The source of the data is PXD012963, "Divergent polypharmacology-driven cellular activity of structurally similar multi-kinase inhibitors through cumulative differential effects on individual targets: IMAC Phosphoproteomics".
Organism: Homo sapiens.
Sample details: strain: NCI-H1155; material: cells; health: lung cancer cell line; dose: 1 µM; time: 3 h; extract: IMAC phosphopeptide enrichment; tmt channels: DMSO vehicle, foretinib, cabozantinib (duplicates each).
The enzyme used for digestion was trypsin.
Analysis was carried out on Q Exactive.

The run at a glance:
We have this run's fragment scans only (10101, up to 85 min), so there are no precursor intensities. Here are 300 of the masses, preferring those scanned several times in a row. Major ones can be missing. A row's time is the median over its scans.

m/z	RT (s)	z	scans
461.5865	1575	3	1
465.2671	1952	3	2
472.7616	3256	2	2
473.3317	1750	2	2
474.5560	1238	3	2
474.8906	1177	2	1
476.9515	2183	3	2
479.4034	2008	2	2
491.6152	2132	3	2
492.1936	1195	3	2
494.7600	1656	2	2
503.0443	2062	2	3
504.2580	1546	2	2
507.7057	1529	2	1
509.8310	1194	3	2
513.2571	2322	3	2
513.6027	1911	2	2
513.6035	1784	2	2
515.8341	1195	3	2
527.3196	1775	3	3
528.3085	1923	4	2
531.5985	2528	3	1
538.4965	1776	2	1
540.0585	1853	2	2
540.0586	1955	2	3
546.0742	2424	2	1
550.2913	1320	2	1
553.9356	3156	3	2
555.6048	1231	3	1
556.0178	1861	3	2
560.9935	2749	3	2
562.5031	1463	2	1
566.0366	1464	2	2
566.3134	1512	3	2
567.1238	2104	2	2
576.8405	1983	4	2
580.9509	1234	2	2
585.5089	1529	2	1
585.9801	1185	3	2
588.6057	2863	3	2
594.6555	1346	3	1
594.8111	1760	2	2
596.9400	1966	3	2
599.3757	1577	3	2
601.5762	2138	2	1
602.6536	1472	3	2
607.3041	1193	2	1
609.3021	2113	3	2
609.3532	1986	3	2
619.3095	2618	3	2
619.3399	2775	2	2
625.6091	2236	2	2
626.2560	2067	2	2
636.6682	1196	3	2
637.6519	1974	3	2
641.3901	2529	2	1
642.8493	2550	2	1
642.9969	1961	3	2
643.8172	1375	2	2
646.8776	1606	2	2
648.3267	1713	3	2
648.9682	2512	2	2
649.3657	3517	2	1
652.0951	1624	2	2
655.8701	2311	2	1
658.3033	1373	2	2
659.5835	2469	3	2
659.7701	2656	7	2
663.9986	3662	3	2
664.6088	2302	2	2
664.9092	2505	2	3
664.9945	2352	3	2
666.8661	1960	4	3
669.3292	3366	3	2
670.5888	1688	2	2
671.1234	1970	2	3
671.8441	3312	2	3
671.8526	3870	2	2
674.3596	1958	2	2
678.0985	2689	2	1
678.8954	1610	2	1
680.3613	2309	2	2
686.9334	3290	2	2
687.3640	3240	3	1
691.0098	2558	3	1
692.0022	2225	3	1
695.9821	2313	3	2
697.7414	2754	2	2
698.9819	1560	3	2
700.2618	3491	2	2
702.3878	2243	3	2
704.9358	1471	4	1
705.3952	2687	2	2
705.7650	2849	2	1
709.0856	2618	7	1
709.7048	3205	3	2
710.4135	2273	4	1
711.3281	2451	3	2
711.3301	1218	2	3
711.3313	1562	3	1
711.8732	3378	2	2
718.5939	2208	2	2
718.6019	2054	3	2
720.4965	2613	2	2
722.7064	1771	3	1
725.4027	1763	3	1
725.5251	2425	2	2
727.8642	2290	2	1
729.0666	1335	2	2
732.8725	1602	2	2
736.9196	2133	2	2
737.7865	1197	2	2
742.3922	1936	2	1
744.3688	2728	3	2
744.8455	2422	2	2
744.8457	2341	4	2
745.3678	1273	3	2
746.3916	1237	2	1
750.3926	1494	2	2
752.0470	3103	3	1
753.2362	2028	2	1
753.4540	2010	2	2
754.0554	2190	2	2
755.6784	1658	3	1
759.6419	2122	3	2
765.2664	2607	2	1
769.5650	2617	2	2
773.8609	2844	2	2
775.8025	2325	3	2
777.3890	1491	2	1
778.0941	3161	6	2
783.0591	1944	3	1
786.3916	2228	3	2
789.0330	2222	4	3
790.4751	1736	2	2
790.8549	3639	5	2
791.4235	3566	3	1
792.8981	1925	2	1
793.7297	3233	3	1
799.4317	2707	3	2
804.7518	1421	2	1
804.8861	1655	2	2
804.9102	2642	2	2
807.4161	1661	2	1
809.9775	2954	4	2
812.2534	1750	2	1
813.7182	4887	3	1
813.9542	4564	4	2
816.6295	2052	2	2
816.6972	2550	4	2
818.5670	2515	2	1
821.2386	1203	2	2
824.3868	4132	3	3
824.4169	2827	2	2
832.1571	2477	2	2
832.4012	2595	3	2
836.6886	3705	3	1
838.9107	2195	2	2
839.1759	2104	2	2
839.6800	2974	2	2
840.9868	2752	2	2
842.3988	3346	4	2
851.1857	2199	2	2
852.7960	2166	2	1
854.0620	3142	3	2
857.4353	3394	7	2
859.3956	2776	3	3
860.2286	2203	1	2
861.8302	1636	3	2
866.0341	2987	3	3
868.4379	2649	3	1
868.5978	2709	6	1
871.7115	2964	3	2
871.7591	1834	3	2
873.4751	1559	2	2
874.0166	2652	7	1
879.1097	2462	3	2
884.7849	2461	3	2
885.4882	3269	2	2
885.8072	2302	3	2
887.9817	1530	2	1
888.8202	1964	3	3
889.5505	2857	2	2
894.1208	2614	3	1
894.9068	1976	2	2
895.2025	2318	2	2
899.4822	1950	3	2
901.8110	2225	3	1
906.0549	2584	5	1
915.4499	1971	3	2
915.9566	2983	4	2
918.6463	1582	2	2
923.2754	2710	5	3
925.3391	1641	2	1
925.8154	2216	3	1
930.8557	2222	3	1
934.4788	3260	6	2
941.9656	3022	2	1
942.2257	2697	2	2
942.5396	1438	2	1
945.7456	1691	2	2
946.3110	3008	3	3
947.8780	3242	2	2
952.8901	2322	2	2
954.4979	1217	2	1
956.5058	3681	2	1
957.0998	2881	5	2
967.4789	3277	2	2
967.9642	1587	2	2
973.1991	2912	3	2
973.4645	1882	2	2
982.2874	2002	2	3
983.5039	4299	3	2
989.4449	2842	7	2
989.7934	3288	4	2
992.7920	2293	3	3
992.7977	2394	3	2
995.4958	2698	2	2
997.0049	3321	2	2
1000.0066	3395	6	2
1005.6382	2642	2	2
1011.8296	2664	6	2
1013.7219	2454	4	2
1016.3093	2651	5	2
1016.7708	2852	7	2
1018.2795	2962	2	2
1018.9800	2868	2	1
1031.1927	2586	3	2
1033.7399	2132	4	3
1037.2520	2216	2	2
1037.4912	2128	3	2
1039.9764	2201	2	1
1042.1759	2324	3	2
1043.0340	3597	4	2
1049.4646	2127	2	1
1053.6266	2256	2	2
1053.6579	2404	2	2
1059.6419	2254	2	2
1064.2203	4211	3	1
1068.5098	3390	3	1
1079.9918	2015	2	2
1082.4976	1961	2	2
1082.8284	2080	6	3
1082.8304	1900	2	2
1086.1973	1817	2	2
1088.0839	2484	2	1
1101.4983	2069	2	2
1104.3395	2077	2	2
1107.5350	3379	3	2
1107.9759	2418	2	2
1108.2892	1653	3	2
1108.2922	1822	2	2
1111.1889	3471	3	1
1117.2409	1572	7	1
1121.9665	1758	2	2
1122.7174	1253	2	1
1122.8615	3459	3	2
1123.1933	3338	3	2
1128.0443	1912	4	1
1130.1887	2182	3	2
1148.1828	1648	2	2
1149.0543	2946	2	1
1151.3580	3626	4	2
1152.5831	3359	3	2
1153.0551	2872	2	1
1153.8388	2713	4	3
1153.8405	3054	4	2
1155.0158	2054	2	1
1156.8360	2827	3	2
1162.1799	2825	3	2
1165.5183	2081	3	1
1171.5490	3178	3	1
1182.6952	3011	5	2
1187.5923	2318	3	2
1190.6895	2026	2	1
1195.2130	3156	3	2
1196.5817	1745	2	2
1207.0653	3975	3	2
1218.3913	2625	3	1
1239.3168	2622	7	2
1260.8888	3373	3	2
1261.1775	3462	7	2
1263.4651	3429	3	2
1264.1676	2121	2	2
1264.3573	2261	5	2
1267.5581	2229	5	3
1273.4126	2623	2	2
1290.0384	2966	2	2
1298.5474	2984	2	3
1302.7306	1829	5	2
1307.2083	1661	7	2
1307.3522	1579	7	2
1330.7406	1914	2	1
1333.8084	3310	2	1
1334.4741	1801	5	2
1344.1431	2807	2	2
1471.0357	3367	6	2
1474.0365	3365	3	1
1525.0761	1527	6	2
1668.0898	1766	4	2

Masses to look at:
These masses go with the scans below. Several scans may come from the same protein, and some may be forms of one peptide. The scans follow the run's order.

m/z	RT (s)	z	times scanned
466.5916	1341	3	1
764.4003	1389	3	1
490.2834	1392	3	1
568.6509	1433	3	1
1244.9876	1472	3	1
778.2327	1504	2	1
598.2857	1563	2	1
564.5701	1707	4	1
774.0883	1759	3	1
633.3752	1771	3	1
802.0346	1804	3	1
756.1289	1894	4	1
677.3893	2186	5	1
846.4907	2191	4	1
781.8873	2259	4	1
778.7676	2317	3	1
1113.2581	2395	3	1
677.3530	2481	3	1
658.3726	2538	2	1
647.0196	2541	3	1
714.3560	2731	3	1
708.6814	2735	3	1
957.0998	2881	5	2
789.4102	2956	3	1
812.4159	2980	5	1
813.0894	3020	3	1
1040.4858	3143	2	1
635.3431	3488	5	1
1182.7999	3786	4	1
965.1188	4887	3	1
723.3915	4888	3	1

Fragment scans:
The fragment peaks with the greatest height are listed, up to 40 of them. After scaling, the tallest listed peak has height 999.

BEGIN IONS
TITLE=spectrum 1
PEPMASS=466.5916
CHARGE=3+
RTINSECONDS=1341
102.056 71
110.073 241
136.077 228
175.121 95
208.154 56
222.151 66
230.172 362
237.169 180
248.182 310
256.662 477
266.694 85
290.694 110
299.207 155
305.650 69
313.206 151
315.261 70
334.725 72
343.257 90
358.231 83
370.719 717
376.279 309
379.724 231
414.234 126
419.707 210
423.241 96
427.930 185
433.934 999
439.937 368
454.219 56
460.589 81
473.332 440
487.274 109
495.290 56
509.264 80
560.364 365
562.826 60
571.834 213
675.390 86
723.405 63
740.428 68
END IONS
Fragment ions: precursor-H3PO4+++ = 433.934; b5-H3PO4++ = 370.719; b3-H3PO4++ = 256.662; y2 = 473.332; y3 = 560.364; cleaved tag = 230.172; y1 = 376.279; b5++ = 419.707; y2++ = 237.169; b4-H3PO4++ = 313.206; b6-H3PO4++ = 414.234; y4 = 675.390; precursor-H2O+++ = 460.589; b3++ = 305.650; b5-H3PO4 = 740.428; b2++ = 222.151; b6-H2O++ = 454.219
Proposed peptides:
- (+229.16)-RGS(+79.97)IDSPK(+229.16) - 99%
Protein: Zinc finger protein 40 (HIVEP1, P15822)

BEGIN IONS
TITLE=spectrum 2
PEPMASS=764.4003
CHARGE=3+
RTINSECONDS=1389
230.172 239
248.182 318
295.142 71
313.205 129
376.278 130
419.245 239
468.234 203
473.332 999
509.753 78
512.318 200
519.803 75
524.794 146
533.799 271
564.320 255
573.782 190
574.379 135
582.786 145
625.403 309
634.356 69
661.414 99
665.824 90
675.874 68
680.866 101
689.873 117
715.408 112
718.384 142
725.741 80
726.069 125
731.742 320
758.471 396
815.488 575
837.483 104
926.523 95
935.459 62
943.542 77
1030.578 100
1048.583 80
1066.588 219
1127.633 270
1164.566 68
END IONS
Fragment ions: y2 = 473.332; y6 = 815.488; y5 = 758.471; precursor-H3PO4+++ = 731.742; b4-H3PO4 = 625.403; b8-H3PO4++ = 533.799; y9 = 1127.633; y9++ = 564.320; b6-H3PO4++ = 419.245; cleaved tag = 230.172; b8-H3PO4 = 1066.588; b6++ = 468.234; b3-H3PO4 = 512.318; b8-H2O++ = 573.782; b8++ = 582.786; b12-H3PO4++ = 718.384; y3 = 574.379; y1 = 376.278; b4-H3PO4++ = 313.205; b11-H3PO4++ = 689.873; b6-H3PO4 = 837.483; y8 = 1030.578; y4 = 661.414; y7-NH3 = 926.523; b10-H2O++ = 665.824; b7-H2O++ = 509.753; y7 = 943.542; b8 = 1164.566; b6 = 935.459
Proposed peptides:
- (+229.16)-RGS(+79.97)LPDTQPSQGPSTPK(+229.16) - 99%
Protein: Kinesin-like protein KIF18B (KIF18B, Q86Y91)

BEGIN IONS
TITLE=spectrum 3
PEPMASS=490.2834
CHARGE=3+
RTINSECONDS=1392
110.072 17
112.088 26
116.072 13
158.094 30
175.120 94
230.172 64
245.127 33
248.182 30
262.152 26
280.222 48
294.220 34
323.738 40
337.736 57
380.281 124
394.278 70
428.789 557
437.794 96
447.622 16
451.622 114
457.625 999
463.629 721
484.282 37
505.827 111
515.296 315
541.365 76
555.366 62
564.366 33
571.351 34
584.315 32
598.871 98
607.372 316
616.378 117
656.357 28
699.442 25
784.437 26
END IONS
Fragment ions: precursor-H3PO4+++ = 457.625; b4-H3PO4++ = 428.789; y5 = 515.296; b6-H3PO4++ = 505.827; b8-H3PO4++ = 598.871; y1 = 175.120; b3++ = 394.278; cleaved tag = 230.172; b7-H3PO4++ = 555.366; b2++ = 337.736; precursor-H2O+++ = 484.282; b1++ = 294.220; y2-NH3 = 245.127; y6-H3PO4 = 584.315; y1-NH3 = 158.094; y8-H3PO4 = 784.437; imm R-NH3 = 112.088; y2 = 262.152
Proposed peptides:
- (+229.16)-K(+229.16)SLS(+79.97)PGVSR - 99%
Protein: Apoptotic chromatin condensation inducer in the nucleus (ACIN1, Q9UKV3)

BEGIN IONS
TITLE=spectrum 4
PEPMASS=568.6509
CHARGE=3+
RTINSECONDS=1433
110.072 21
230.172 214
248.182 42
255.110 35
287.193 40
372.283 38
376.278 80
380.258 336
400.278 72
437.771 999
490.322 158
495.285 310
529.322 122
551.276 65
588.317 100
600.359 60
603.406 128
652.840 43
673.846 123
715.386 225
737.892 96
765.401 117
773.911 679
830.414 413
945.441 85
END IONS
Fragment ions: y5++ = 437.771; b6 = 830.414; y4++ = 380.258; y6++ = 495.285; b5 = 715.386; cleaved tag = 230.172; y2 = 490.322; y3 = 603.406; b3 = 529.322; y8++ = 588.317; b7 = 945.441; y1 = 376.278; b2 = 400.278; b8++ = 551.276; b4 = 600.359; y9++ = 652.840; b1 = 287.193; a2 = 372.283
Proposed peptides:
- (+229.16)-GIEADDDRLNK(+229.16) - 99%
Protein: Large ribosomal subunit protein P2 (RPLP2, P05387)

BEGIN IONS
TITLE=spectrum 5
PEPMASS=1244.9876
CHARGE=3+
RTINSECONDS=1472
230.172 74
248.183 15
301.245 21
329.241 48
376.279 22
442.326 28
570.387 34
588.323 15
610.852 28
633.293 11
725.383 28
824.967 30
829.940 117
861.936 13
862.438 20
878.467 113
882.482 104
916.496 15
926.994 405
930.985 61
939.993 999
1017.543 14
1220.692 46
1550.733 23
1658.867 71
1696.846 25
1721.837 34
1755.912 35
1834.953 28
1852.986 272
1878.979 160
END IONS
Fragment ions: b11++ = 939.993; y12++ = 926.994; y12 = 1852.986; b11 = 1878.979; y10++ = 829.940; y11++ = 878.467; b10++ = 882.482; cleaved tag = 230.172; y10 = 1658.867; b11-H2O++ = 930.985; b1 = 329.241; y6 = 1220.692; y11 = 1755.912; b3 = 570.387; b9++ = 824.967; y6++ = 610.852; y12-H2O = 1834.953; HK(+229.16)DD internal = 725.383; b2 = 442.326; y1 = 376.279; a1 = 301.245; b5 = 916.496; K(+229.16)DD internal = 588.323; b6 = 1017.543; PPPPED internal = 633.293
Proposed peptides:
- (+229.16)-VIQWC(+57.02)THHK(+229.16)DDPPPPEDDENK(+229.16)EK(+229.16) via the M+2 peak - 99%
Protein: S-phase kinase-associated protein 1 (SKP1, P63208)

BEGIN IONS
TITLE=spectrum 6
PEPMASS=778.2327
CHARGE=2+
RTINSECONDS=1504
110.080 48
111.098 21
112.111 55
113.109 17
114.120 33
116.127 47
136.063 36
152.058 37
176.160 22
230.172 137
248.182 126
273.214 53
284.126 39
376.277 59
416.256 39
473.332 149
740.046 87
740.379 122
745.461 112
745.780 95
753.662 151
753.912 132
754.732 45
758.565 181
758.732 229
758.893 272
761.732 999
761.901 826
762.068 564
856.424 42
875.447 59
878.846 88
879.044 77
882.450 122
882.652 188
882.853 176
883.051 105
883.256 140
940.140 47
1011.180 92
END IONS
Fragment ions: no assignments
Proposed peptides: none found

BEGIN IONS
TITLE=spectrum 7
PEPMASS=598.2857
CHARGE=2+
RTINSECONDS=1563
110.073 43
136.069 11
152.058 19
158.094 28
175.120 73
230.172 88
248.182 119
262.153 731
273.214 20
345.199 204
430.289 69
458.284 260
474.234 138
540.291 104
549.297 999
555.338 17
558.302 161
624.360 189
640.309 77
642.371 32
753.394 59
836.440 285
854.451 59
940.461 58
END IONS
Fragment ions: precursor-H3PO4++ = 549.297; y2 = 262.153; b6-H3PO4 = 836.440; b2 = 458.284; b1 = 345.199; b4-H3PO4 = 624.360; y4 = 474.234; cleaved tag = 230.172; y6-H3PO4 = 640.309; y1 = 175.120; a2 = 430.289; y7-H3PO4 = 753.394; y1-NH3 = 158.094; b3 = 555.338
Proposed peptides:
- (+229.16)-DLPS(+79.97)PDSR - 95%
Protein: Transcription factor 20 (TCF20, Q9UGU0)

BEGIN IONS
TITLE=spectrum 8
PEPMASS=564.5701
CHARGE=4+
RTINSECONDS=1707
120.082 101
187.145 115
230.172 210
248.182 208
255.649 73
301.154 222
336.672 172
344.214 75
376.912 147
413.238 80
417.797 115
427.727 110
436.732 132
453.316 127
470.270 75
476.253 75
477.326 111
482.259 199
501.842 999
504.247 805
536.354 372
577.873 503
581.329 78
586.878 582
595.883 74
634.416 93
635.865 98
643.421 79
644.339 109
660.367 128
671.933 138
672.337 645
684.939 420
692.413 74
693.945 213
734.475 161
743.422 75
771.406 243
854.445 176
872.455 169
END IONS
Fragment ions: y5++ = 501.842; b2 = 504.247; b4 = 672.337; y7-H3PO4++ = 586.878; y6-H3PO4++ = 536.354; b5 = 771.406; y9-H3PO4++ = 693.945; cleaved tag = 230.172; b6-H2O = 854.445; b6 = 872.455; y4++ = 453.316; y3++ = 417.797; y2 = 477.326; a4 = 644.339; y7++ = 635.865; y8-H3PO4++ = 643.421; a2 = 476.253; b1 = 344.214; y8++ = 692.413
Proposed peptides:
- (+229.16)-NC(+57.02)PAVTLTS(+79.97)PAK(+229.16)TK(+229.16) - 98%
Protein: Transcription factor 20 (TCF20, Q9UGU0)

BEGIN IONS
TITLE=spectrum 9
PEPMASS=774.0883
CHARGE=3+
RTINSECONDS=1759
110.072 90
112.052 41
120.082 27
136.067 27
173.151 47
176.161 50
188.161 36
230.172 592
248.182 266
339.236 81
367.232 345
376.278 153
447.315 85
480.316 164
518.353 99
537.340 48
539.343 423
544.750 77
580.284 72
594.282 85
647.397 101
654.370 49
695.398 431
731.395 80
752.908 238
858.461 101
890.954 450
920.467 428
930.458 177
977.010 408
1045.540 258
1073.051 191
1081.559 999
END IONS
Fragment ions: cleaved tag = 230.172; b12++ = 890.954; y8++ = 695.398; y12++ = 920.467; y2 = 539.343; y13++ = 977.010; b1 = 367.232; y9++ = 752.908; b6 = 930.458; b2 = 480.316; y1 = 376.278; y5 = 858.461; imm H = 110.072; a1 = 339.236; b9++ = 731.395; y3 = 654.370; b3 = 537.340; imm F = 120.082
Proposed peptides:
- (+229.16)-HIGYDDSSK(+229.16)GFDYK(+229.16) via the M+1 peak - 99%
Protein: S-adenosylmethionine synthase isoform type-2 (MAT2A, P31153)

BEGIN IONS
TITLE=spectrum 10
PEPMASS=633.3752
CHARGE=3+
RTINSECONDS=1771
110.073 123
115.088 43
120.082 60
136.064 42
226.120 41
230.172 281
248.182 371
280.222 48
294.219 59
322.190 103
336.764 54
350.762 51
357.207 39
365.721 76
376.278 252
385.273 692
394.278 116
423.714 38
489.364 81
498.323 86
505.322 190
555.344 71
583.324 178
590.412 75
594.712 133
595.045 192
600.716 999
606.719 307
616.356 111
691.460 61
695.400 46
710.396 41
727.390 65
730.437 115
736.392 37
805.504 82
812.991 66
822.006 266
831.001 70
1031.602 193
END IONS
Fragment ions: precursor-H3PO4+++ = 600.716; b3-H3PO4++ = 385.273; cleaved tag = 230.172; y1 = 376.278; y7 = 1031.602; b5-H3PO4++ = 498.323; y5 = 805.504; y2 = 489.364; y3 = 590.412; b6-H3PO4++ = 555.344; y4 = 691.460; b1++ = 294.219; b2++ = 350.762
Proposed peptides:
- (+229.16)-K(+229.16)LS(+79.97)PENTTLK(+229.16) - 99%
Protein: DNA excision repair protein ERCC-6-like 2 (ERCC6L2, Q5T890)

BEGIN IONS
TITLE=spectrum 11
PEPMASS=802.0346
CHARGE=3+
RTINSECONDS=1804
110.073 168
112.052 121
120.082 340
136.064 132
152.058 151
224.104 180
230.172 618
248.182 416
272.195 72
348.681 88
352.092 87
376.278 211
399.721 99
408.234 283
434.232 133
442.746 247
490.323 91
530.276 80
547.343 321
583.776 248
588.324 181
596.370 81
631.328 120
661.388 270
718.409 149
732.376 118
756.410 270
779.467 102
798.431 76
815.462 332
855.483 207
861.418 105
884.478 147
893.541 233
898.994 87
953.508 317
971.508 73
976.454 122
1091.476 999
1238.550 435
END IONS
Fragment ions: b8 = 1091.476; cleaved tag = 230.172; b9 = 1238.550; imm F = 120.082; y6 = 815.462; y3 = 547.343; y6++ = 408.234; y4 = 661.388; y9++ = 583.776; y7-H3PO4++ = 442.746; y1 = 376.278; y5 = 718.409; y7-H3PO4 = 884.478; b7 = 976.454; b4 = 631.328; b5 = 732.376; b6 = 861.418; y6-NH3++ = 399.721; y2 = 490.323; PSS(+79.97) internal = 352.092; b3 = 530.276; y6-NH3 = 798.431; y8-H3PO4 = 971.508
Proposed peptides:
- (+229.16)-EGNTTEDDFPSS(+79.97)PGNGNK(+229.16) - 95%
Protein: Pre-mRNA-splicing regulator WTAP (WTAP, Q15007)

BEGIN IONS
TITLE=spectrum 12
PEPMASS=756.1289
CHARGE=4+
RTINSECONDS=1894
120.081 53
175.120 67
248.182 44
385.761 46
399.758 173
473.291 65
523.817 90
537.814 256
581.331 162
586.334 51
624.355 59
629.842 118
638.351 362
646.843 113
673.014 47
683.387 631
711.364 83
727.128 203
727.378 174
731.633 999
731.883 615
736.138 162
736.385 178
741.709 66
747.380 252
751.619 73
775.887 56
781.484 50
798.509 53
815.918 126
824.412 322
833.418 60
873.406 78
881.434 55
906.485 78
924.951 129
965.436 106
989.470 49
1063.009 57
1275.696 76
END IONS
Fragment ions: y6 = 683.387; b9++ = 638.351; y15-H3PO4++ = 824.412; b7++ = 537.814; b5++ = 399.758; b8++ = 581.331; y17-H3PO4++ = 924.951; b12++ = 815.918; b9-NH3++ = 629.842; y12-H3PO4++ = 646.843; y13-H3PO4++ = 711.364; y15++ = 873.406; y9-H3PO4 = 906.485; b9 = 1275.696; precursor-NH3++++ = 751.619; y1 = 175.120; b6++ = 473.291; y19-H3PO4++ = 1063.009; y14-H3PO4++ = 775.887; y16-H3PO4++ = 881.434; b5 = 798.509; imm F = 120.081; y5 = 586.334; b5-NH3 = 781.484; y18-H3PO4++ = 989.470; b15+++ = 673.014
Proposed peptides:
- (+229.16)-RALVEFESNPEETREPGS(+79.97)PPSVQR via the M+1 peak - 98%
Protein: Coiled-coil domain-containing protein 86 (CCDC86, Q9H6F5)

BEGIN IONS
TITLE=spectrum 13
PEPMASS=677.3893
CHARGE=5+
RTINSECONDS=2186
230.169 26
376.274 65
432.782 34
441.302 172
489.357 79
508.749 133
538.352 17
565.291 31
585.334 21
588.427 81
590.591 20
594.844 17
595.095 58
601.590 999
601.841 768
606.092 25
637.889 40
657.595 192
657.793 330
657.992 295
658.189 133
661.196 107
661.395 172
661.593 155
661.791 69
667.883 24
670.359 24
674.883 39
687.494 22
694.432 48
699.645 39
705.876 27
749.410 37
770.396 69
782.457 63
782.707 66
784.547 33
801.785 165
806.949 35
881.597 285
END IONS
Fragment ions: precursor-H3PO4^5 iso1 = 657.793; precursor-H3PO4^5 iso2 = 657.992; y6 = 881.597; precursor-H3PO4^5 = 657.595; y6++ = 441.302; b7++ = 508.749; precursor-H3PO4^5 iso3 = 658.189; y3 = 588.427; y2 = 489.357; b12++ = 770.396; y1 = 376.274; y5 = 784.547; b8++ = 565.291; b11++ = 705.876; cleaved tag = 230.169; b10++ = 670.359; y4 = 687.494
Proposed peptides:
- (+229.16)-SNGREQDLPLAEAVRPK(+229.16)T(+79.97)PPVVIK(+229.16) via the M+1 peak - 90%
Protein: Synapse-associated protein 1 (SYAP1, Q96A49)

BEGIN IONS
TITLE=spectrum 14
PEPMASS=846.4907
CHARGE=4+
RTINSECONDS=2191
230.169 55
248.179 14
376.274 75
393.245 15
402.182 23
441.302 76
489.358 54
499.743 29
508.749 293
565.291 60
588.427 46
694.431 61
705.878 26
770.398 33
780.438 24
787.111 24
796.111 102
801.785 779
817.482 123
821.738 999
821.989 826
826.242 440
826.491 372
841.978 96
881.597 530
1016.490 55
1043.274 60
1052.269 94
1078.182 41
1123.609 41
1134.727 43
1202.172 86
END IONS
Fragment ions: precursor-H3PO4++++ = 821.738; precursor-H3PO4++++ iso1 = 821.989; y6 = 881.597; b7++ = 508.749; precursor-NH3++++ = 841.978; b18-H3PO4++ = 1202.172; y6++ = 441.302; y1 = 376.274; b8++ = 565.291; b7 = 1016.490; cleaved tag = 230.169; y2 = 489.358; y3 = 588.427; y17-H3PO4++ = 1134.727; y16-H3PO4++ = 1078.182; b12++ = 770.398; b7-H2O++ = 499.743; b11++ = 705.878; PPVV internal = 393.245
Proposed peptides:
- (+229.16)-SNGREQDLPLAEAVRPK(+229.16)T(+79.97)PPVVIK(+229.16) via the M+1 peak - 90%
Protein: Synapse-associated protein 1 (SYAP1, Q96A49)

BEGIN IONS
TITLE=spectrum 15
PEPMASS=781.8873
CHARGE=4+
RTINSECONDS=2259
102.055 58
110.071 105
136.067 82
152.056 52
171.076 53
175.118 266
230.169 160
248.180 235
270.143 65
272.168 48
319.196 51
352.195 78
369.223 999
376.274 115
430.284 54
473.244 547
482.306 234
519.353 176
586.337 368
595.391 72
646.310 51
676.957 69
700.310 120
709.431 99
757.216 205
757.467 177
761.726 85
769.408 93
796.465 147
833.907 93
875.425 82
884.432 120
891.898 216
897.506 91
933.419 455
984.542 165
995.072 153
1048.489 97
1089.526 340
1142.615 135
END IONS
Fragment ions: y3 = 369.223; b16-H2O++ = 933.419; b4-H3PO4 = 586.337; y1 = 175.118; y4 = 482.306; b15++ = 891.898; y9 = 984.542; cleaved tag = 230.169; y7 = 796.465; y11 = 1142.615; b10++ = 700.310; y6 = 709.431; b8-H3PO4 = 1048.489; y8 = 897.506; y3-NH3 = 352.195; y5 = 595.391; b2 = 430.284; y2 = 272.168
Proposed peptides:
- (+229.16)-TVSS(+79.97)PPTS(+79.97)PRPGSAATVSASTSNIIPPR - 70%
- (+229.16)-TVS(+79.97)SPPTS(+79.97)PRPGSAATVSASTSNIIPPR - 15%
- (+229.16)-TVSS(+79.97)PPT(+79.97)SPRPGSAATVSASTSNIIPPR - 10%
The fragments leave the site open.
Protein: Signal recognition particle subunit SRP72 (SRP72, O76094)

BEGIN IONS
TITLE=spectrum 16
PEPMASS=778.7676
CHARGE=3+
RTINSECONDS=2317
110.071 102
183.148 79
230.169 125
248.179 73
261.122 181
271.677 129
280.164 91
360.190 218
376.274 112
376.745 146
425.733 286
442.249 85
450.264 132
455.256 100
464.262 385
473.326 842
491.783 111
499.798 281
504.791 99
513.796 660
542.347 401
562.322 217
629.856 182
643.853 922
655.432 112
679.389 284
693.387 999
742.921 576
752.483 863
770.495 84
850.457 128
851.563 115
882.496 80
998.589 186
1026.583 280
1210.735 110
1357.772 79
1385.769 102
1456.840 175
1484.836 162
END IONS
Fragment ions: b10++ = 693.387; b9++ = 643.853; y5-H3PO4 = 752.483; y2 = 473.326; b7++ = 513.796; b11++ = 742.921; y3-H3PO4 = 542.347; b6++ = 464.262; y5++ = 425.733; b7 = 1026.583; VPY internal = 360.190; b8++ = 562.322; a7 = 998.589; PY internal = 261.122; a11 = 1456.840; b11 = 1484.836; y5-H3PO4++ = 376.745; y3-H3PO4++ = 271.677; y5 = 850.457; cleaved tag = 230.169; y1 = 376.274; y4-H3PO4 = 655.432; y9-H3PO4 = 1210.735; b10 = 1385.769; b6-H2O++ = 455.256; b7-H2O++ = 504.791; b14-H3PO4++ = 882.496; a10 = 1357.772
Proposed peptides:
- (+229.16)-RSPQQTVPYVVPLS(+79.97)PK(+229.16) - 99%
Protein: Sex comb on midleg-like protein 2 (SCML2, Q9UQR0)

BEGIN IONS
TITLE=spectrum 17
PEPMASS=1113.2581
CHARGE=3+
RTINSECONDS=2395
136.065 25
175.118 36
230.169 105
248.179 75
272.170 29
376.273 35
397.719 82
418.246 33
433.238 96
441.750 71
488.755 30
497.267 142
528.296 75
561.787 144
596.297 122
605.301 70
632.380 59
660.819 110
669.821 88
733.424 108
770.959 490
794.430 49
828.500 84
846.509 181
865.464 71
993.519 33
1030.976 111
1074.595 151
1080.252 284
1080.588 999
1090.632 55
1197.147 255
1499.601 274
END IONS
Fragment ions: precursor-H3PO4+++ iso1 = 1080.588; y10++ = 770.959; precursor-H3PO4+++ = 1080.252; y19-H3PO4++ = 1197.147; b6 = 846.509; b5 = 733.424; cleaved tag = 230.169; b6-H2O = 828.500; b4 = 632.380; b8 = 1090.632; y1 = 175.118; b2 = 418.246; y2 = 272.170
Proposed peptides:
- (+229.16)-STLTTLPFPGAEANS(+79.97)PGK(+229.16)AEAEK(+229.16)PR via the M+1 peak - 85%
Protein: Macrophage immunometabolism regulator (MACIR, Q96GV9)

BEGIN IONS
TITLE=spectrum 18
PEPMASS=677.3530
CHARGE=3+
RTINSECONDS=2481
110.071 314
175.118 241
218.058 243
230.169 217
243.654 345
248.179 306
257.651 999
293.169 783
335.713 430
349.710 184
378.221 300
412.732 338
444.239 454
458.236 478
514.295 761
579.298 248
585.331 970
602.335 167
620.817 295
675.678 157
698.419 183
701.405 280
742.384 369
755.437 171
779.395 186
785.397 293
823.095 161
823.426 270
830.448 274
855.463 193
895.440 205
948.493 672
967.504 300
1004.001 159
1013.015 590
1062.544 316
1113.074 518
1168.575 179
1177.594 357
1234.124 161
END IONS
Fragment ions: y6++ = 335.713; y4++ = 243.654; y1 = 175.118; cleaved tag = 230.169
Proposed peptides:
- (+229.16)-GPSAMQNC(+57.02)STPLALPTR - 35%
- (+229.16)-PESGQGRLSTGISQNGGR - 20%
More than one sequence is compatible with the scan.
Protein: Kinesin-like protein KIF18B (KIF18B, Q86Y91), if the peptide is right

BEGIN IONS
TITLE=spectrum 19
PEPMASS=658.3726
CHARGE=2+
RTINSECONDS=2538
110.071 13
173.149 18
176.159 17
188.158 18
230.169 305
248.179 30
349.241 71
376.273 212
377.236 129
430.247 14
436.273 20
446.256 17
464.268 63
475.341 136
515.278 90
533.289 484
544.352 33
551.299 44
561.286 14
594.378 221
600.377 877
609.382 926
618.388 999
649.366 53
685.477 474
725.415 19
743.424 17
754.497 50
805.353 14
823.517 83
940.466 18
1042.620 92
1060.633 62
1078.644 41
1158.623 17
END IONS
Fragment ions: precursor-H3PO4++ = 609.382; b3-H3PO4 = 533.289; y4 = 685.477; cleaved tag = 230.169; y1 = 376.273; y2 = 475.341; b1 = 377.236; a1 = 349.241; b2 = 464.268; precursor-H2O++ = 649.366; y5-H3PO4 = 754.497; a2 = 436.273; b6 = 940.466; b5-H3PO4 = 743.424; b2-H2O = 446.256
Proposed peptides:
- (+229.16)-FSS(+79.97)PIVK(+229.16) - 99%
Protein: Nuclear pore complex protein Nup153 (NUP153, P49790)

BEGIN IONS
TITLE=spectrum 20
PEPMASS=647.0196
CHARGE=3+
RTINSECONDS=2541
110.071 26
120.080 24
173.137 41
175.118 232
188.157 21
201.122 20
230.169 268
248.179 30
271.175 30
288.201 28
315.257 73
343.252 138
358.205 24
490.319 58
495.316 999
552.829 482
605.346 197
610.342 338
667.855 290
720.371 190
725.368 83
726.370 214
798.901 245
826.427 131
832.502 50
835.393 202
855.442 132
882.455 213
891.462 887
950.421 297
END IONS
Fragment ions: y7++ = 495.316; y8++ = 552.829; y9++ = 610.342; b6 = 950.421; y10++ = 667.855; cleaved tag = 230.169; y12++ = 798.901; y1 = 175.118; b9++ = 726.370; b5 = 835.393; b3 = 605.346; b4 = 720.371; b1 = 343.252; b11++ = 826.427; y11++ = 725.368; a1 = 315.257; b2 = 490.319; y2-NH3 = 271.175; y2 = 288.201; y3-NH3 = 358.205; imm F = 120.080; IS internal = 201.122
Proposed peptides:
- (+229.16)-LFDDDDSGK(+229.16)ISLR - 99%
Protein: Centrin-3 (CETN3, O15182)

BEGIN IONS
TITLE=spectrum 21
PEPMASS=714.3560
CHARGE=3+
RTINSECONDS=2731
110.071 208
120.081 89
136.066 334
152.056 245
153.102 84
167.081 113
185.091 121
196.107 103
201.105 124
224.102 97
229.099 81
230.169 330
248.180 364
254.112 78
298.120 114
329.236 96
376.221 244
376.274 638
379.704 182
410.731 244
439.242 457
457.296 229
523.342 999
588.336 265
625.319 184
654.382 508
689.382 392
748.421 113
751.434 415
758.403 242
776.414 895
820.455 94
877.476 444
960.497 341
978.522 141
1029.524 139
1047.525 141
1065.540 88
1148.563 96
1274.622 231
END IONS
Fragment ions: y2 = 523.342; b5 = 776.414; y1 = 376.274; y3 = 654.382; y6-H3PO4++ = 439.242; y6-H3PO4 = 877.476; y4 = 751.434; b4 = 689.382; cleaved tag = 230.169; b3 = 588.336; y5-H3PO4++ = 410.731; y4++ = 376.221; b5-H2O = 758.403; b2 = 457.296; y7-H3PO4 = 978.522; PM-CO internal = 201.105; a5 = 748.421; b1 = 329.236; y5-H3PO4 = 820.455; imm F = 120.081; PM internal = 229.099
Proposed peptides:
- (+229.16)-VQMTSP(+15.99)SSTGS(+79.97)PMFK(+229.16) via the M+2 peak - 99%
Protein: Nuclear pore complex protein Nup153 (NUP153, P49790)

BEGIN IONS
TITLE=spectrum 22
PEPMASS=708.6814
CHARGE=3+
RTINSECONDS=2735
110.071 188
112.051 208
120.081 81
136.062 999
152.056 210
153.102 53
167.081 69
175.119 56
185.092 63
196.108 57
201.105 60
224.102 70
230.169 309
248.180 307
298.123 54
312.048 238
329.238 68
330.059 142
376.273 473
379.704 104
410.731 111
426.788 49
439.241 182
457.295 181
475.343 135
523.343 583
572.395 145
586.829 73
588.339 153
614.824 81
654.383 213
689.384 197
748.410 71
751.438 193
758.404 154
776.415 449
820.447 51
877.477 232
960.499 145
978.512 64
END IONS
Fragment ions: y2 = 523.343; y1 = 376.273; b5 = 776.415; cleaved tag = 230.169; y6-H3PO4 = 877.477; y3 = 654.383; b4 = 689.384; y4 = 751.438; y6-H3PO4++ = 439.241; b2 = 457.295; b5-H2O = 758.404; b3 = 588.339; b7 = 960.499; y5-H3PO4++ = 410.731; imm F = 120.081; SP-H2O internal = 167.081; b1 = 329.238; SP internal = 185.092
Proposed peptides:
- (+229.16)-VQMTSPSSTGS(+79.97)PMFK(+229.16) via the M+1 peak - 99%
Protein: Nuclear pore complex protein Nup153 (NUP153, P49790)

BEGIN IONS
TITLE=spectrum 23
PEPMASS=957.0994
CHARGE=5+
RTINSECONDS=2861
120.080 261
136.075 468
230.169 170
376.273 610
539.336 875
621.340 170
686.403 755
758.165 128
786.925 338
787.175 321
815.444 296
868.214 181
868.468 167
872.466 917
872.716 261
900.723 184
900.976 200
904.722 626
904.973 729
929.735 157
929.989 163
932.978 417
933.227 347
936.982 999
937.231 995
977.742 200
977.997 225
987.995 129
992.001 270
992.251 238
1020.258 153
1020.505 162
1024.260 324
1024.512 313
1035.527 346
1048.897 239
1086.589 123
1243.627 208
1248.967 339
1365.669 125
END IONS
Fragment ions: y5 = 872.466; y2 = 539.336; y3 = 686.403; y1 = 376.273; imm Y = 136.075; y6 = 1035.527; y4 = 815.444; imm F = 120.080; b3 = 621.340; cleaved tag = 230.169; y20++ = 1365.669
Proposed peptides:
- (+229.16)-YIDQEELN(+0.98)K(+229.16)TK(+229.16)PIWTRNPDDITQEEYGEFYK(+229.16) via the M+1 peak - 35%
- (+229.16)-YIDQEELNK(+229.16)TK(+229.16)PIWTRNPDDITQEEYGEFYK(+229.16) via the M+2 peak - 30%
- (+229.16)-YIDQEELNK(+229.16)TK(+229.16)PIWTRN(+0.98)PDDITQEEYGEFYK(+229.16) via the M+1 peak - 15%
- (+229.16)-YIDQ(+0.98)EELNK(+229.16)TK(+229.16)PIWTRNPDDITQEEYGEFYK(+229.16) via the M+1 peak - 5%
Either deamidation, or the instrument picked a heavier isotope.
Protein: Heat shock protein HSP 90-beta (HSP90AB1, P08238)

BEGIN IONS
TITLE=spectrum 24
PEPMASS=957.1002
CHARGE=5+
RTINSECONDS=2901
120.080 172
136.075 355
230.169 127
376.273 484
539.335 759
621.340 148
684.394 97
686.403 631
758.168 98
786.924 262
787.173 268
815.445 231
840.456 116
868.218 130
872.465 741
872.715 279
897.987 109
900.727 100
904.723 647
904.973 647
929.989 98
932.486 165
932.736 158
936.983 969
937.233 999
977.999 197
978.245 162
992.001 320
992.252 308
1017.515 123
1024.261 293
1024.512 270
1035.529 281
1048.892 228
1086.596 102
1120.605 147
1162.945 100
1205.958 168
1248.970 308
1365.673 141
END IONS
Fragment ions: y2 = 539.335; y5 = 872.465; y3 = 686.403; y1 = 376.273; imm Y = 136.075; y6 = 1035.529; y4 = 815.445; b20+++ = 1048.892; imm F = 120.080; b3 = 621.340; cleaved tag = 230.169; y6-H2O = 1017.515; b21+++ = 1086.596
Proposed peptides:
- (+229.16)-YIDQEELNK(+229.16)TK(+229.16)PIWTRNPDDITQEEYGEFYK(+229.16) via the M+2 peak - 35%
- (+229.16)-YIDQEELN(+0.98)K(+229.16)TK(+229.16)PIWTRNPDDITQEEYGEFYK(+229.16) via the M+1 peak - 30%
- (+229.16)-YIDQEELNK(+229.16)TK(+229.16)PIWTRN(+0.98)PDDITQEEYGEFYK(+229.16) via the M+1 peak - 15%
- (+229.16)-YIDQ(+0.98)EELNK(+229.16)TK(+229.16)PIWTRNPDDITQEEYGEFYK(+229.16) via the M+1 peak - 5%
Either deamidation, or the instrument picked a heavier isotope.
Protein: Heat shock protein HSP 90-beta (HSP90AB1, P08238)

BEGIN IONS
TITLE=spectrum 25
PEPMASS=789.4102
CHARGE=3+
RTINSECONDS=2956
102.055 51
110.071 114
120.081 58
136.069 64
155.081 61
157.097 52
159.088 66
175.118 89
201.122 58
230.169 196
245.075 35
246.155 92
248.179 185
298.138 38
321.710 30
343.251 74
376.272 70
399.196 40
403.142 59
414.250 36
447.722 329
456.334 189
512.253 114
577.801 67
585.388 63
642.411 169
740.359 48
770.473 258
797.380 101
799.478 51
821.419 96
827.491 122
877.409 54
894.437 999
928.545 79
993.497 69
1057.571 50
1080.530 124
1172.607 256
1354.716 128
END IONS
Fragment ions: b5 = 770.473; b4 = 642.411; b6 = 827.491; y2 = 246.155; y1 = 175.118; b1 = 343.251; y9 = 877.409
Proposed peptides:
- (+229.16)-LDALQGPPRTGGPS(+79.97)PAGPAAAR - 85%
Protein: Iroquois-class homeodomain protein IRX-5 (IRX5, P78411)

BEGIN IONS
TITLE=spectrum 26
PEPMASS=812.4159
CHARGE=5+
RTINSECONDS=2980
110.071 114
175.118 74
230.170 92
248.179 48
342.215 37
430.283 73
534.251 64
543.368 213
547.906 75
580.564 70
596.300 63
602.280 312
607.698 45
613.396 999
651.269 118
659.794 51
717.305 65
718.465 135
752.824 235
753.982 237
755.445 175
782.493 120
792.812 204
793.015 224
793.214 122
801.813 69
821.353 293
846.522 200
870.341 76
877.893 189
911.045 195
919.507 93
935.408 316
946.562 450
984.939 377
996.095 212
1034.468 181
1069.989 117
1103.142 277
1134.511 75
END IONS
Fragment ions: b7++ = 613.396; b14++ = 946.562; y17-H3PO4++ = 984.939; y16-H3PO4++ = 935.408; y10-H3PO4++ = 602.280; y14-H3PO4++ = 821.353; b17++ = 1103.142; b10++ = 753.982; y13-H3PO4++ = 752.824; b3 = 543.368; b15++ = 996.095; y13-H2O++ = 792.812; b12++ = 846.522; b13++ = 911.045; y15-H3PO4++ = 877.893; y18-H3PO4++ = 1034.468; b5 = 755.445; b9++ = 718.465; b11++ = 782.493; y10++ = 651.269; y19-H3PO4++ = 1069.989; imm H = 110.071; b22+++ = 919.507; cleaved tag = 230.170; y14++ = 870.341; y20-H3PO4++ = 1134.511; y1 = 175.118; b2 = 430.283; y14+++ = 580.564; y13++ = 801.813; y12-H3PO4++ = 717.305; y4 = 534.251; PLAGQE internal = 596.300; y11-H3PO4++ = 659.794
Proposed peptides:
- (+229.16)-SLIPDIK(+229.16)PLAGQEAVVDLHADDSRIS(+79.97)EDETER via the M+1 peak - 55%
- (+229.16)-SLIPDIK(+229.16)PLAGQEAVVDLHADDS(+79.97)RISEDETER via the M+1 peak - 45%
The fragments leave the site open.
Protein: Apoptotic chromatin condensation inducer in the nucleus (ACIN1, Q9UKV3)

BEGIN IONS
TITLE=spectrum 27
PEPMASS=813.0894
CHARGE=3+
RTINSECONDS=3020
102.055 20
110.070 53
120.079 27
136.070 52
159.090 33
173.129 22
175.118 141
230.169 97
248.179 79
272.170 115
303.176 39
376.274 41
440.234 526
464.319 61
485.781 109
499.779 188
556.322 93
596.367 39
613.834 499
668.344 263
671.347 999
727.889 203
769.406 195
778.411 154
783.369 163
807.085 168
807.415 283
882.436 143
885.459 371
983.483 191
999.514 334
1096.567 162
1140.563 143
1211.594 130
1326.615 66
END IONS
Fragment ions: b9++ = 671.347; y3 = 440.234; b8++ = 613.834; b13++ = 885.459; b15++ = 999.514; precursor-NH3+++ = 807.415; y5 = 668.344; b10++ = 727.889; b11-H2O++ = 769.406; y8 = 983.483; b6++ = 499.779; precursor-H2O+++ = 807.085; y6 = 783.369; y9 = 1096.567; b11++ = 778.411; y7 = 882.436; y1 = 175.118; y10 = 1211.594; cleaved tag = 230.169; b7++ = 556.322; y11 = 1326.615; imm H = 110.070; y2 = 303.176; b3-NH3 = 596.367; imm E = 102.055
Proposed peptides:
- (+229.16)-NRLQQELDDLTVDLDHQR - 99%
Protein: Myosin-10 (MYH10, P35580)

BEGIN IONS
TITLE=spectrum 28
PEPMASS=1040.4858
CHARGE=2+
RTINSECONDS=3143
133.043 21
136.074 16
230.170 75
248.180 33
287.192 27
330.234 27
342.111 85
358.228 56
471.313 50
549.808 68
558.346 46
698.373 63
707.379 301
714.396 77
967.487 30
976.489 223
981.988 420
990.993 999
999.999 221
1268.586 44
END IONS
Fragment ions: b12-H3PO4++ = 707.379; y2 = 342.111; b6-H3PO4 = 714.396; cleaved tag = 230.170; b9-H3PO4++ = 549.808; b2 = 358.228; b3 = 471.313; b4 = 558.346; y11 = 1268.586; b1 = 287.192; a2 = 330.234; imm C(cam) = 133.043; imm Y = 136.074
Proposed peptides:
- (+229.16)-GALSSS(+79.97)LRDLSDAGVC(+57.02)Y - 60%
- (+229.16)-GALSS(+79.97)SLRDLSDAGVC(+57.02)Y - 35%
The fragments leave the site open.
Protein: Isoform 2 of IQ motif and SEC7 domain-containing protein 2 (IQSEC2, Q5JU85-3)

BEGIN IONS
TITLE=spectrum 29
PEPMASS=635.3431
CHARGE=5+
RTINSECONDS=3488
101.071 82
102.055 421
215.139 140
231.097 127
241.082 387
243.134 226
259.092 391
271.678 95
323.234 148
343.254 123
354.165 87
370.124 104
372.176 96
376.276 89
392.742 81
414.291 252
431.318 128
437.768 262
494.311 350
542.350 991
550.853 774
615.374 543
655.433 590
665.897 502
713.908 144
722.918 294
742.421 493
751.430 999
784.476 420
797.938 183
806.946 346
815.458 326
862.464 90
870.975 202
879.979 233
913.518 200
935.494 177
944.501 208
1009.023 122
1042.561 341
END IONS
Fragment ions: y11++ = 751.430; b3 = 542.350; y7++ = 550.853; b4 = 655.433; y8++ = 615.374; y9++ = 665.897; y11-H2O++ = 742.421; imm E = 102.055; b5 = 784.476; EE internal = 259.092; EE-H2O internal = 241.082; y6++ = 494.311; y12-NH3++ = 806.946; b7 = 1042.561; y12++ = 815.458; y10++ = 722.918; y5++ = 437.768; b2 = 414.291; y13++ = 879.979; LE internal = 243.134; y14++ = 944.501; y13-H2O++ = 870.975; b6 = 913.518; y14-H2O++ = 935.494; y3++ = 323.234; y10-H2O++ = 713.908; LE-CO internal = 215.139; TE internal = 231.097; b1 = 343.254; y15++ = 1009.023; LEE internal = 372.176; y1 = 376.276; LEE-H2O internal = 354.165; imm Q = 101.071
Proposed peptides:
- (+229.16)-IAQLEEELEEEQGNTELINDRLK(+229.16) via the M+1 peak - 99%
Protein: Myosin-9 (MYH9, P35579)

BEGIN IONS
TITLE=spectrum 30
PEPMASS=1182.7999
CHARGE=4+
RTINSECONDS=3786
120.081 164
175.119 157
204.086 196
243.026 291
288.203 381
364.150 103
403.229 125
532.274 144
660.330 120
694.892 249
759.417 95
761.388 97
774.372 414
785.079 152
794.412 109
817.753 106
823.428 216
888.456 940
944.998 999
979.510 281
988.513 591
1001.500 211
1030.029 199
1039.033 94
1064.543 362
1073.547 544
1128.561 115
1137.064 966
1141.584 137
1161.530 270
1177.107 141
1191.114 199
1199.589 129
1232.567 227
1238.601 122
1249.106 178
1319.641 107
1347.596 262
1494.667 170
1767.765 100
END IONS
Fragment ions: b12++ = 944.998; b11++ = 888.456; b13++ = 988.513; b15-H3PO4++ = 1073.547; y6 = 774.372; y2 = 288.203; b13-H2O++ = 979.510; y9 = 1161.530; y11 = 1347.596; b8++ = 694.892; y10 = 1232.567; y8 = 1001.500; b14-H2O++ = 1030.029; b18++ = 1249.106; y12 = 1494.667; imm F = 120.081; y1 = 175.119; y4 = 532.274; y3 = 403.229; y5 = 660.330; SEF internal = 364.150; y15 = 1767.765; b9++ = 759.417; b14++ = 1039.033
Proposed peptides:
- (+229.16)-SQLK(+229.16)TQEDEEEISTS(+79.97)PGVSEFVSDAFDAC(+57.02)NLNQEDLR via the M+2 peak - 80%
- (+229.16)-SQLK(+229.16)TQEDEEEIS(+79.97)TSPGVSEFVSDAFDAC(+57.02)NLNQEDLR via the M+2 peak - 10%
- (+229.16)-SQLK(+229.16)TQEDEEEIST(+79.97)SPGVSEFVSDAFDAC(+57.02)NLNQEDLR via the M+2 peak - 5%
The fragments leave the site open.
Protein: Synapse-associated protein 1 (SYAP1, Q96A49)

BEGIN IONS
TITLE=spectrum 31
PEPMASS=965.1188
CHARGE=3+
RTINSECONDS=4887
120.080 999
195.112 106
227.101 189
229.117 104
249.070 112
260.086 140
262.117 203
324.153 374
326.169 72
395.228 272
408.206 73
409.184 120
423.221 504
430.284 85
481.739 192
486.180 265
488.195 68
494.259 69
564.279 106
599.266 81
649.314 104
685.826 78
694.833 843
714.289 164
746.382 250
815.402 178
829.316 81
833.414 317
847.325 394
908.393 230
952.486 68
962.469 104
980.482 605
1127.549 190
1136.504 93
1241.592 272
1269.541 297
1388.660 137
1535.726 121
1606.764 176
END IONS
Fragment ions: imm F = 120.080
Proposed peptides:
- (+229.16)-C(+57.02)DT(+79.97)C(+57.02)MK(+229.16)SFSRSSHFIAHQR - 25%
- (+229.16)-TAYSYFYEAFEGYDSIDS(+79.97)PK(+229.16) via the M+2 peak - 15%
- (+229.16)-TAYSYFY(+79.97)EAFEGYDSIDSPK(+229.16) via the M+2 peak - 10%

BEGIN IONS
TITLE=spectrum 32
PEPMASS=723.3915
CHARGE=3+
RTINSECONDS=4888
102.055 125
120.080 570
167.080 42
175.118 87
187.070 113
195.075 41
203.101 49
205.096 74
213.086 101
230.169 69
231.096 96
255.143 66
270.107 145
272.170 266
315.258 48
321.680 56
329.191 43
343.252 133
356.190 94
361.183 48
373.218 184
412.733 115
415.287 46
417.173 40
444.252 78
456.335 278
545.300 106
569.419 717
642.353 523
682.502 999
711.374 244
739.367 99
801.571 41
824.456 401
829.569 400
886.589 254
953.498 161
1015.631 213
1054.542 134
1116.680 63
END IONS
Fragment ions: b4 = 682.502; b3 = 569.419; imm F = 120.080; y6 = 642.353; y8-H3PO4 = 824.456; b5 = 829.569; b2 = 456.335; y2 = 272.170; b6 = 886.589; y7-H3PO4 = 711.374; b7 = 1015.631; y3 = 373.218; y9-H3PO4 = 953.498; y10-H3PO4 = 1054.542; b1 = 343.252; imm E = 102.055; y8-H3PO4++ = 412.733; GE internal = 187.070; y5 = 545.300; ET-H2O internal = 213.086; ET internal = 231.096; y3-NH3 = 356.190; y1 = 175.118; y4 = 444.252; FG internal = 205.096; cleaved tag = 230.169; y2-NH3 = 255.143; b8 = 1116.680; y6++ = 321.680; ET-CO internal = 203.101; a1 = 315.258; a5 = 801.571
Proposed peptides:
- (+229.16)-ILLLFGETELS(+79.97)PTATPR via the M+1 peak - 99%
Protein: NFATC2-interacting protein (NFATC2IP, Q8NCF5)

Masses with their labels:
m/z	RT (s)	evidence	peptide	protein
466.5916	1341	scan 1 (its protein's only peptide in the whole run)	(+229.16)-RGS(+79.97)IDSPK(+229.16)	HIVEP1 (rests on one peptide)
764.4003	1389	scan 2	(+229.16)-RGS(+79.97)LPDTQPSQGPSTPK(+229.16)	KIF18B
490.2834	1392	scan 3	(+229.16)-K(+229.16)SLS(+79.97)PGVSR	ACIN1
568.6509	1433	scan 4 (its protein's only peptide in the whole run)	(+229.16)-GIEADDDRLNK(+229.16)	RPLP2 (rests on one peptide)
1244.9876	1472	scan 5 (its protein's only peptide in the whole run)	(+229.16)-VIQWC(+57.02)THHK(+229.16)DDPPPPEDDENK(+229.16)EK(+229.16) via the M+2 peak	SKP1 (rests on one peptide)
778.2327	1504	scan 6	not assigned	-
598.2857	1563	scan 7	(+229.16)-DLPS(+79.97)PDSR	TCF20
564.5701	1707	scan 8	(+229.16)-NC(+57.02)PAVTLTS(+79.97)PAK(+229.16)TK(+229.16)	TCF20
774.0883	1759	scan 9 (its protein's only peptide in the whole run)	(+229.16)-HIGYDDSSK(+229.16)GFDYK(+229.16) via the M+1 peak	MAT2A (rests on one peptide)
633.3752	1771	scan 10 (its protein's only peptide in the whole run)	(+229.16)-K(+229.16)LS(+79.97)PENTTLK(+229.16)	ERCC6L2 (rests on one peptide)
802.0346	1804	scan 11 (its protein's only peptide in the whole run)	(+229.16)-EGNTTEDDFPSS(+79.97)PGNGNK(+229.16)	WTAP (rests on one peptide)
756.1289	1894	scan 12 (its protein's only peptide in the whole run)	(+229.16)-RALVEFESNPEETREPGS(+79.97)PPSVQR via the M+1 peak	CCDC86 (rests on one peptide)
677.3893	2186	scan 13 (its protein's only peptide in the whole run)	(+229.16)-SNGREQDLPLAEAVRPK(+229.16)T(+79.97)PPVVIK(+229.16) via the M+1 peak	SYAP1 (rests on one peptide)
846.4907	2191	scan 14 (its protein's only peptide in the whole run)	(+229.16)-SNGREQDLPLAEAVRPK(+229.16)T(+79.97)PPVVIK(+229.16) via the M+1 peak	SYAP1 (rests on one peptide)
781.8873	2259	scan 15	(+229.16)-TVSS(+79.97)PPTS(+79.97)PRPGSAATVSASTSNIIPPR (site uncertain)	SRP72
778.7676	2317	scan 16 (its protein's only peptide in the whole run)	(+229.16)-RSPQQTVPYVVPLS(+79.97)PK(+229.16)	SCML2 (rests on one peptide)
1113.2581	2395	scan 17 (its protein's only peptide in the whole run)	(+229.16)-STLTTLPFPGAEANS(+79.97)PGK(+229.16)AEAEK(+229.16)PR via the M+1 peak	MACIR (rests on one peptide)
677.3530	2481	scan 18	(+229.16)-GPSAMQNC(+57.02)STPLALPTR (only a guess)	KIF18B, if the peptide is right
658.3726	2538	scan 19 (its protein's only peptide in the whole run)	(+229.16)-FSS(+79.97)PIVK(+229.16)	NUP153 (rests on one peptide)
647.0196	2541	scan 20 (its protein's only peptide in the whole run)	(+229.16)-LFDDDDSGK(+229.16)ISLR	CETN3 (rests on one peptide)
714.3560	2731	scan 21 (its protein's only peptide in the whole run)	(+229.16)-VQMTSP(+15.99)SSTGS(+79.97)PMFK(+229.16) via the M+2 peak	NUP153 (rests on one peptide)
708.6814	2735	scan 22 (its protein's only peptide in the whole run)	(+229.16)-VQMTSPSSTGS(+79.97)PMFK(+229.16) via the M+1 peak	NUP153 (rests on one peptide)
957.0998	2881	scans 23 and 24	(+229.16)-YIDQEELN(+0.98)K(+229.16)TK(+229.16)PIWTRNPDDITQEEYGEFYK(+229.16) via the M+1 peak (uncertain)	HSP90AB1
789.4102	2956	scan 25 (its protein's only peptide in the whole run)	(+229.16)-LDALQGPPRTGGPS(+79.97)PAGPAAAR	IRX5 (rests on one peptide)
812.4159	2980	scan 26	(+229.16)-SLIPDIK(+229.16)PLAGQEAVVDLHADDSRIS(+79.97)EDETER via the M+1 peak (site uncertain)	ACIN1
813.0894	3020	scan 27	(+229.16)-NRLQQELDDLTVDLDHQR	MYH10
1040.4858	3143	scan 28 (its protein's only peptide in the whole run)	(+229.16)-GALSSS(+79.97)LRDLSDAGVC(+57.02)Y (site uncertain)	IQSEC2 (rests on one peptide)
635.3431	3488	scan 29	(+229.16)-IAQLEEELEEEQGNTELINDRLK(+229.16) via the M+1 peak	MYH9
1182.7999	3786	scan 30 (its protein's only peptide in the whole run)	(+229.16)-SQLK(+229.16)TQEDEEEISTS(+79.97)PGVSEFVSDAFDAC(+57.02)NLNQEDLR via the M+2 peak (site uncertain)	SYAP1 (rests on one peptide)
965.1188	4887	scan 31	(+229.16)-C(+57.02)DT(+79.97)C(+57.02)MK(+229.16)SFSRSSHFIAHQR (only a guess)	-
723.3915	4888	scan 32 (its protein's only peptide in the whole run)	(+229.16)-ILLLFGETELS(+79.97)PTATPR via the M+1 peak	NFATC2IP (rests on one peptide)

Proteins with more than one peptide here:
- Scans 3 and 26: 2 peptides of Apoptotic chromatin condensation inducer in the nucleus (ACIN1, Q9UKV3). These scans cover residues 654-662 and 873-904 of its 1341 residues.
- Scans 7 and 8: 2 peptides of Transcription factor 20 (TCF20, Q9UGU0). These scans cover residues 1319-1340 of its 1960 residues.
- Scans 13, 14 and 30: 2 peptides of Synapse-associated protein 1 (SYAP1, Q96A49). These scans cover residues 231-291 of its 352 residues.
- Scans 19, 21 and 22: 2 peptides of Nuclear pore complex protein Nup153 (NUP153, P49790). These scans cover residues 512-533 of its 1475 residues.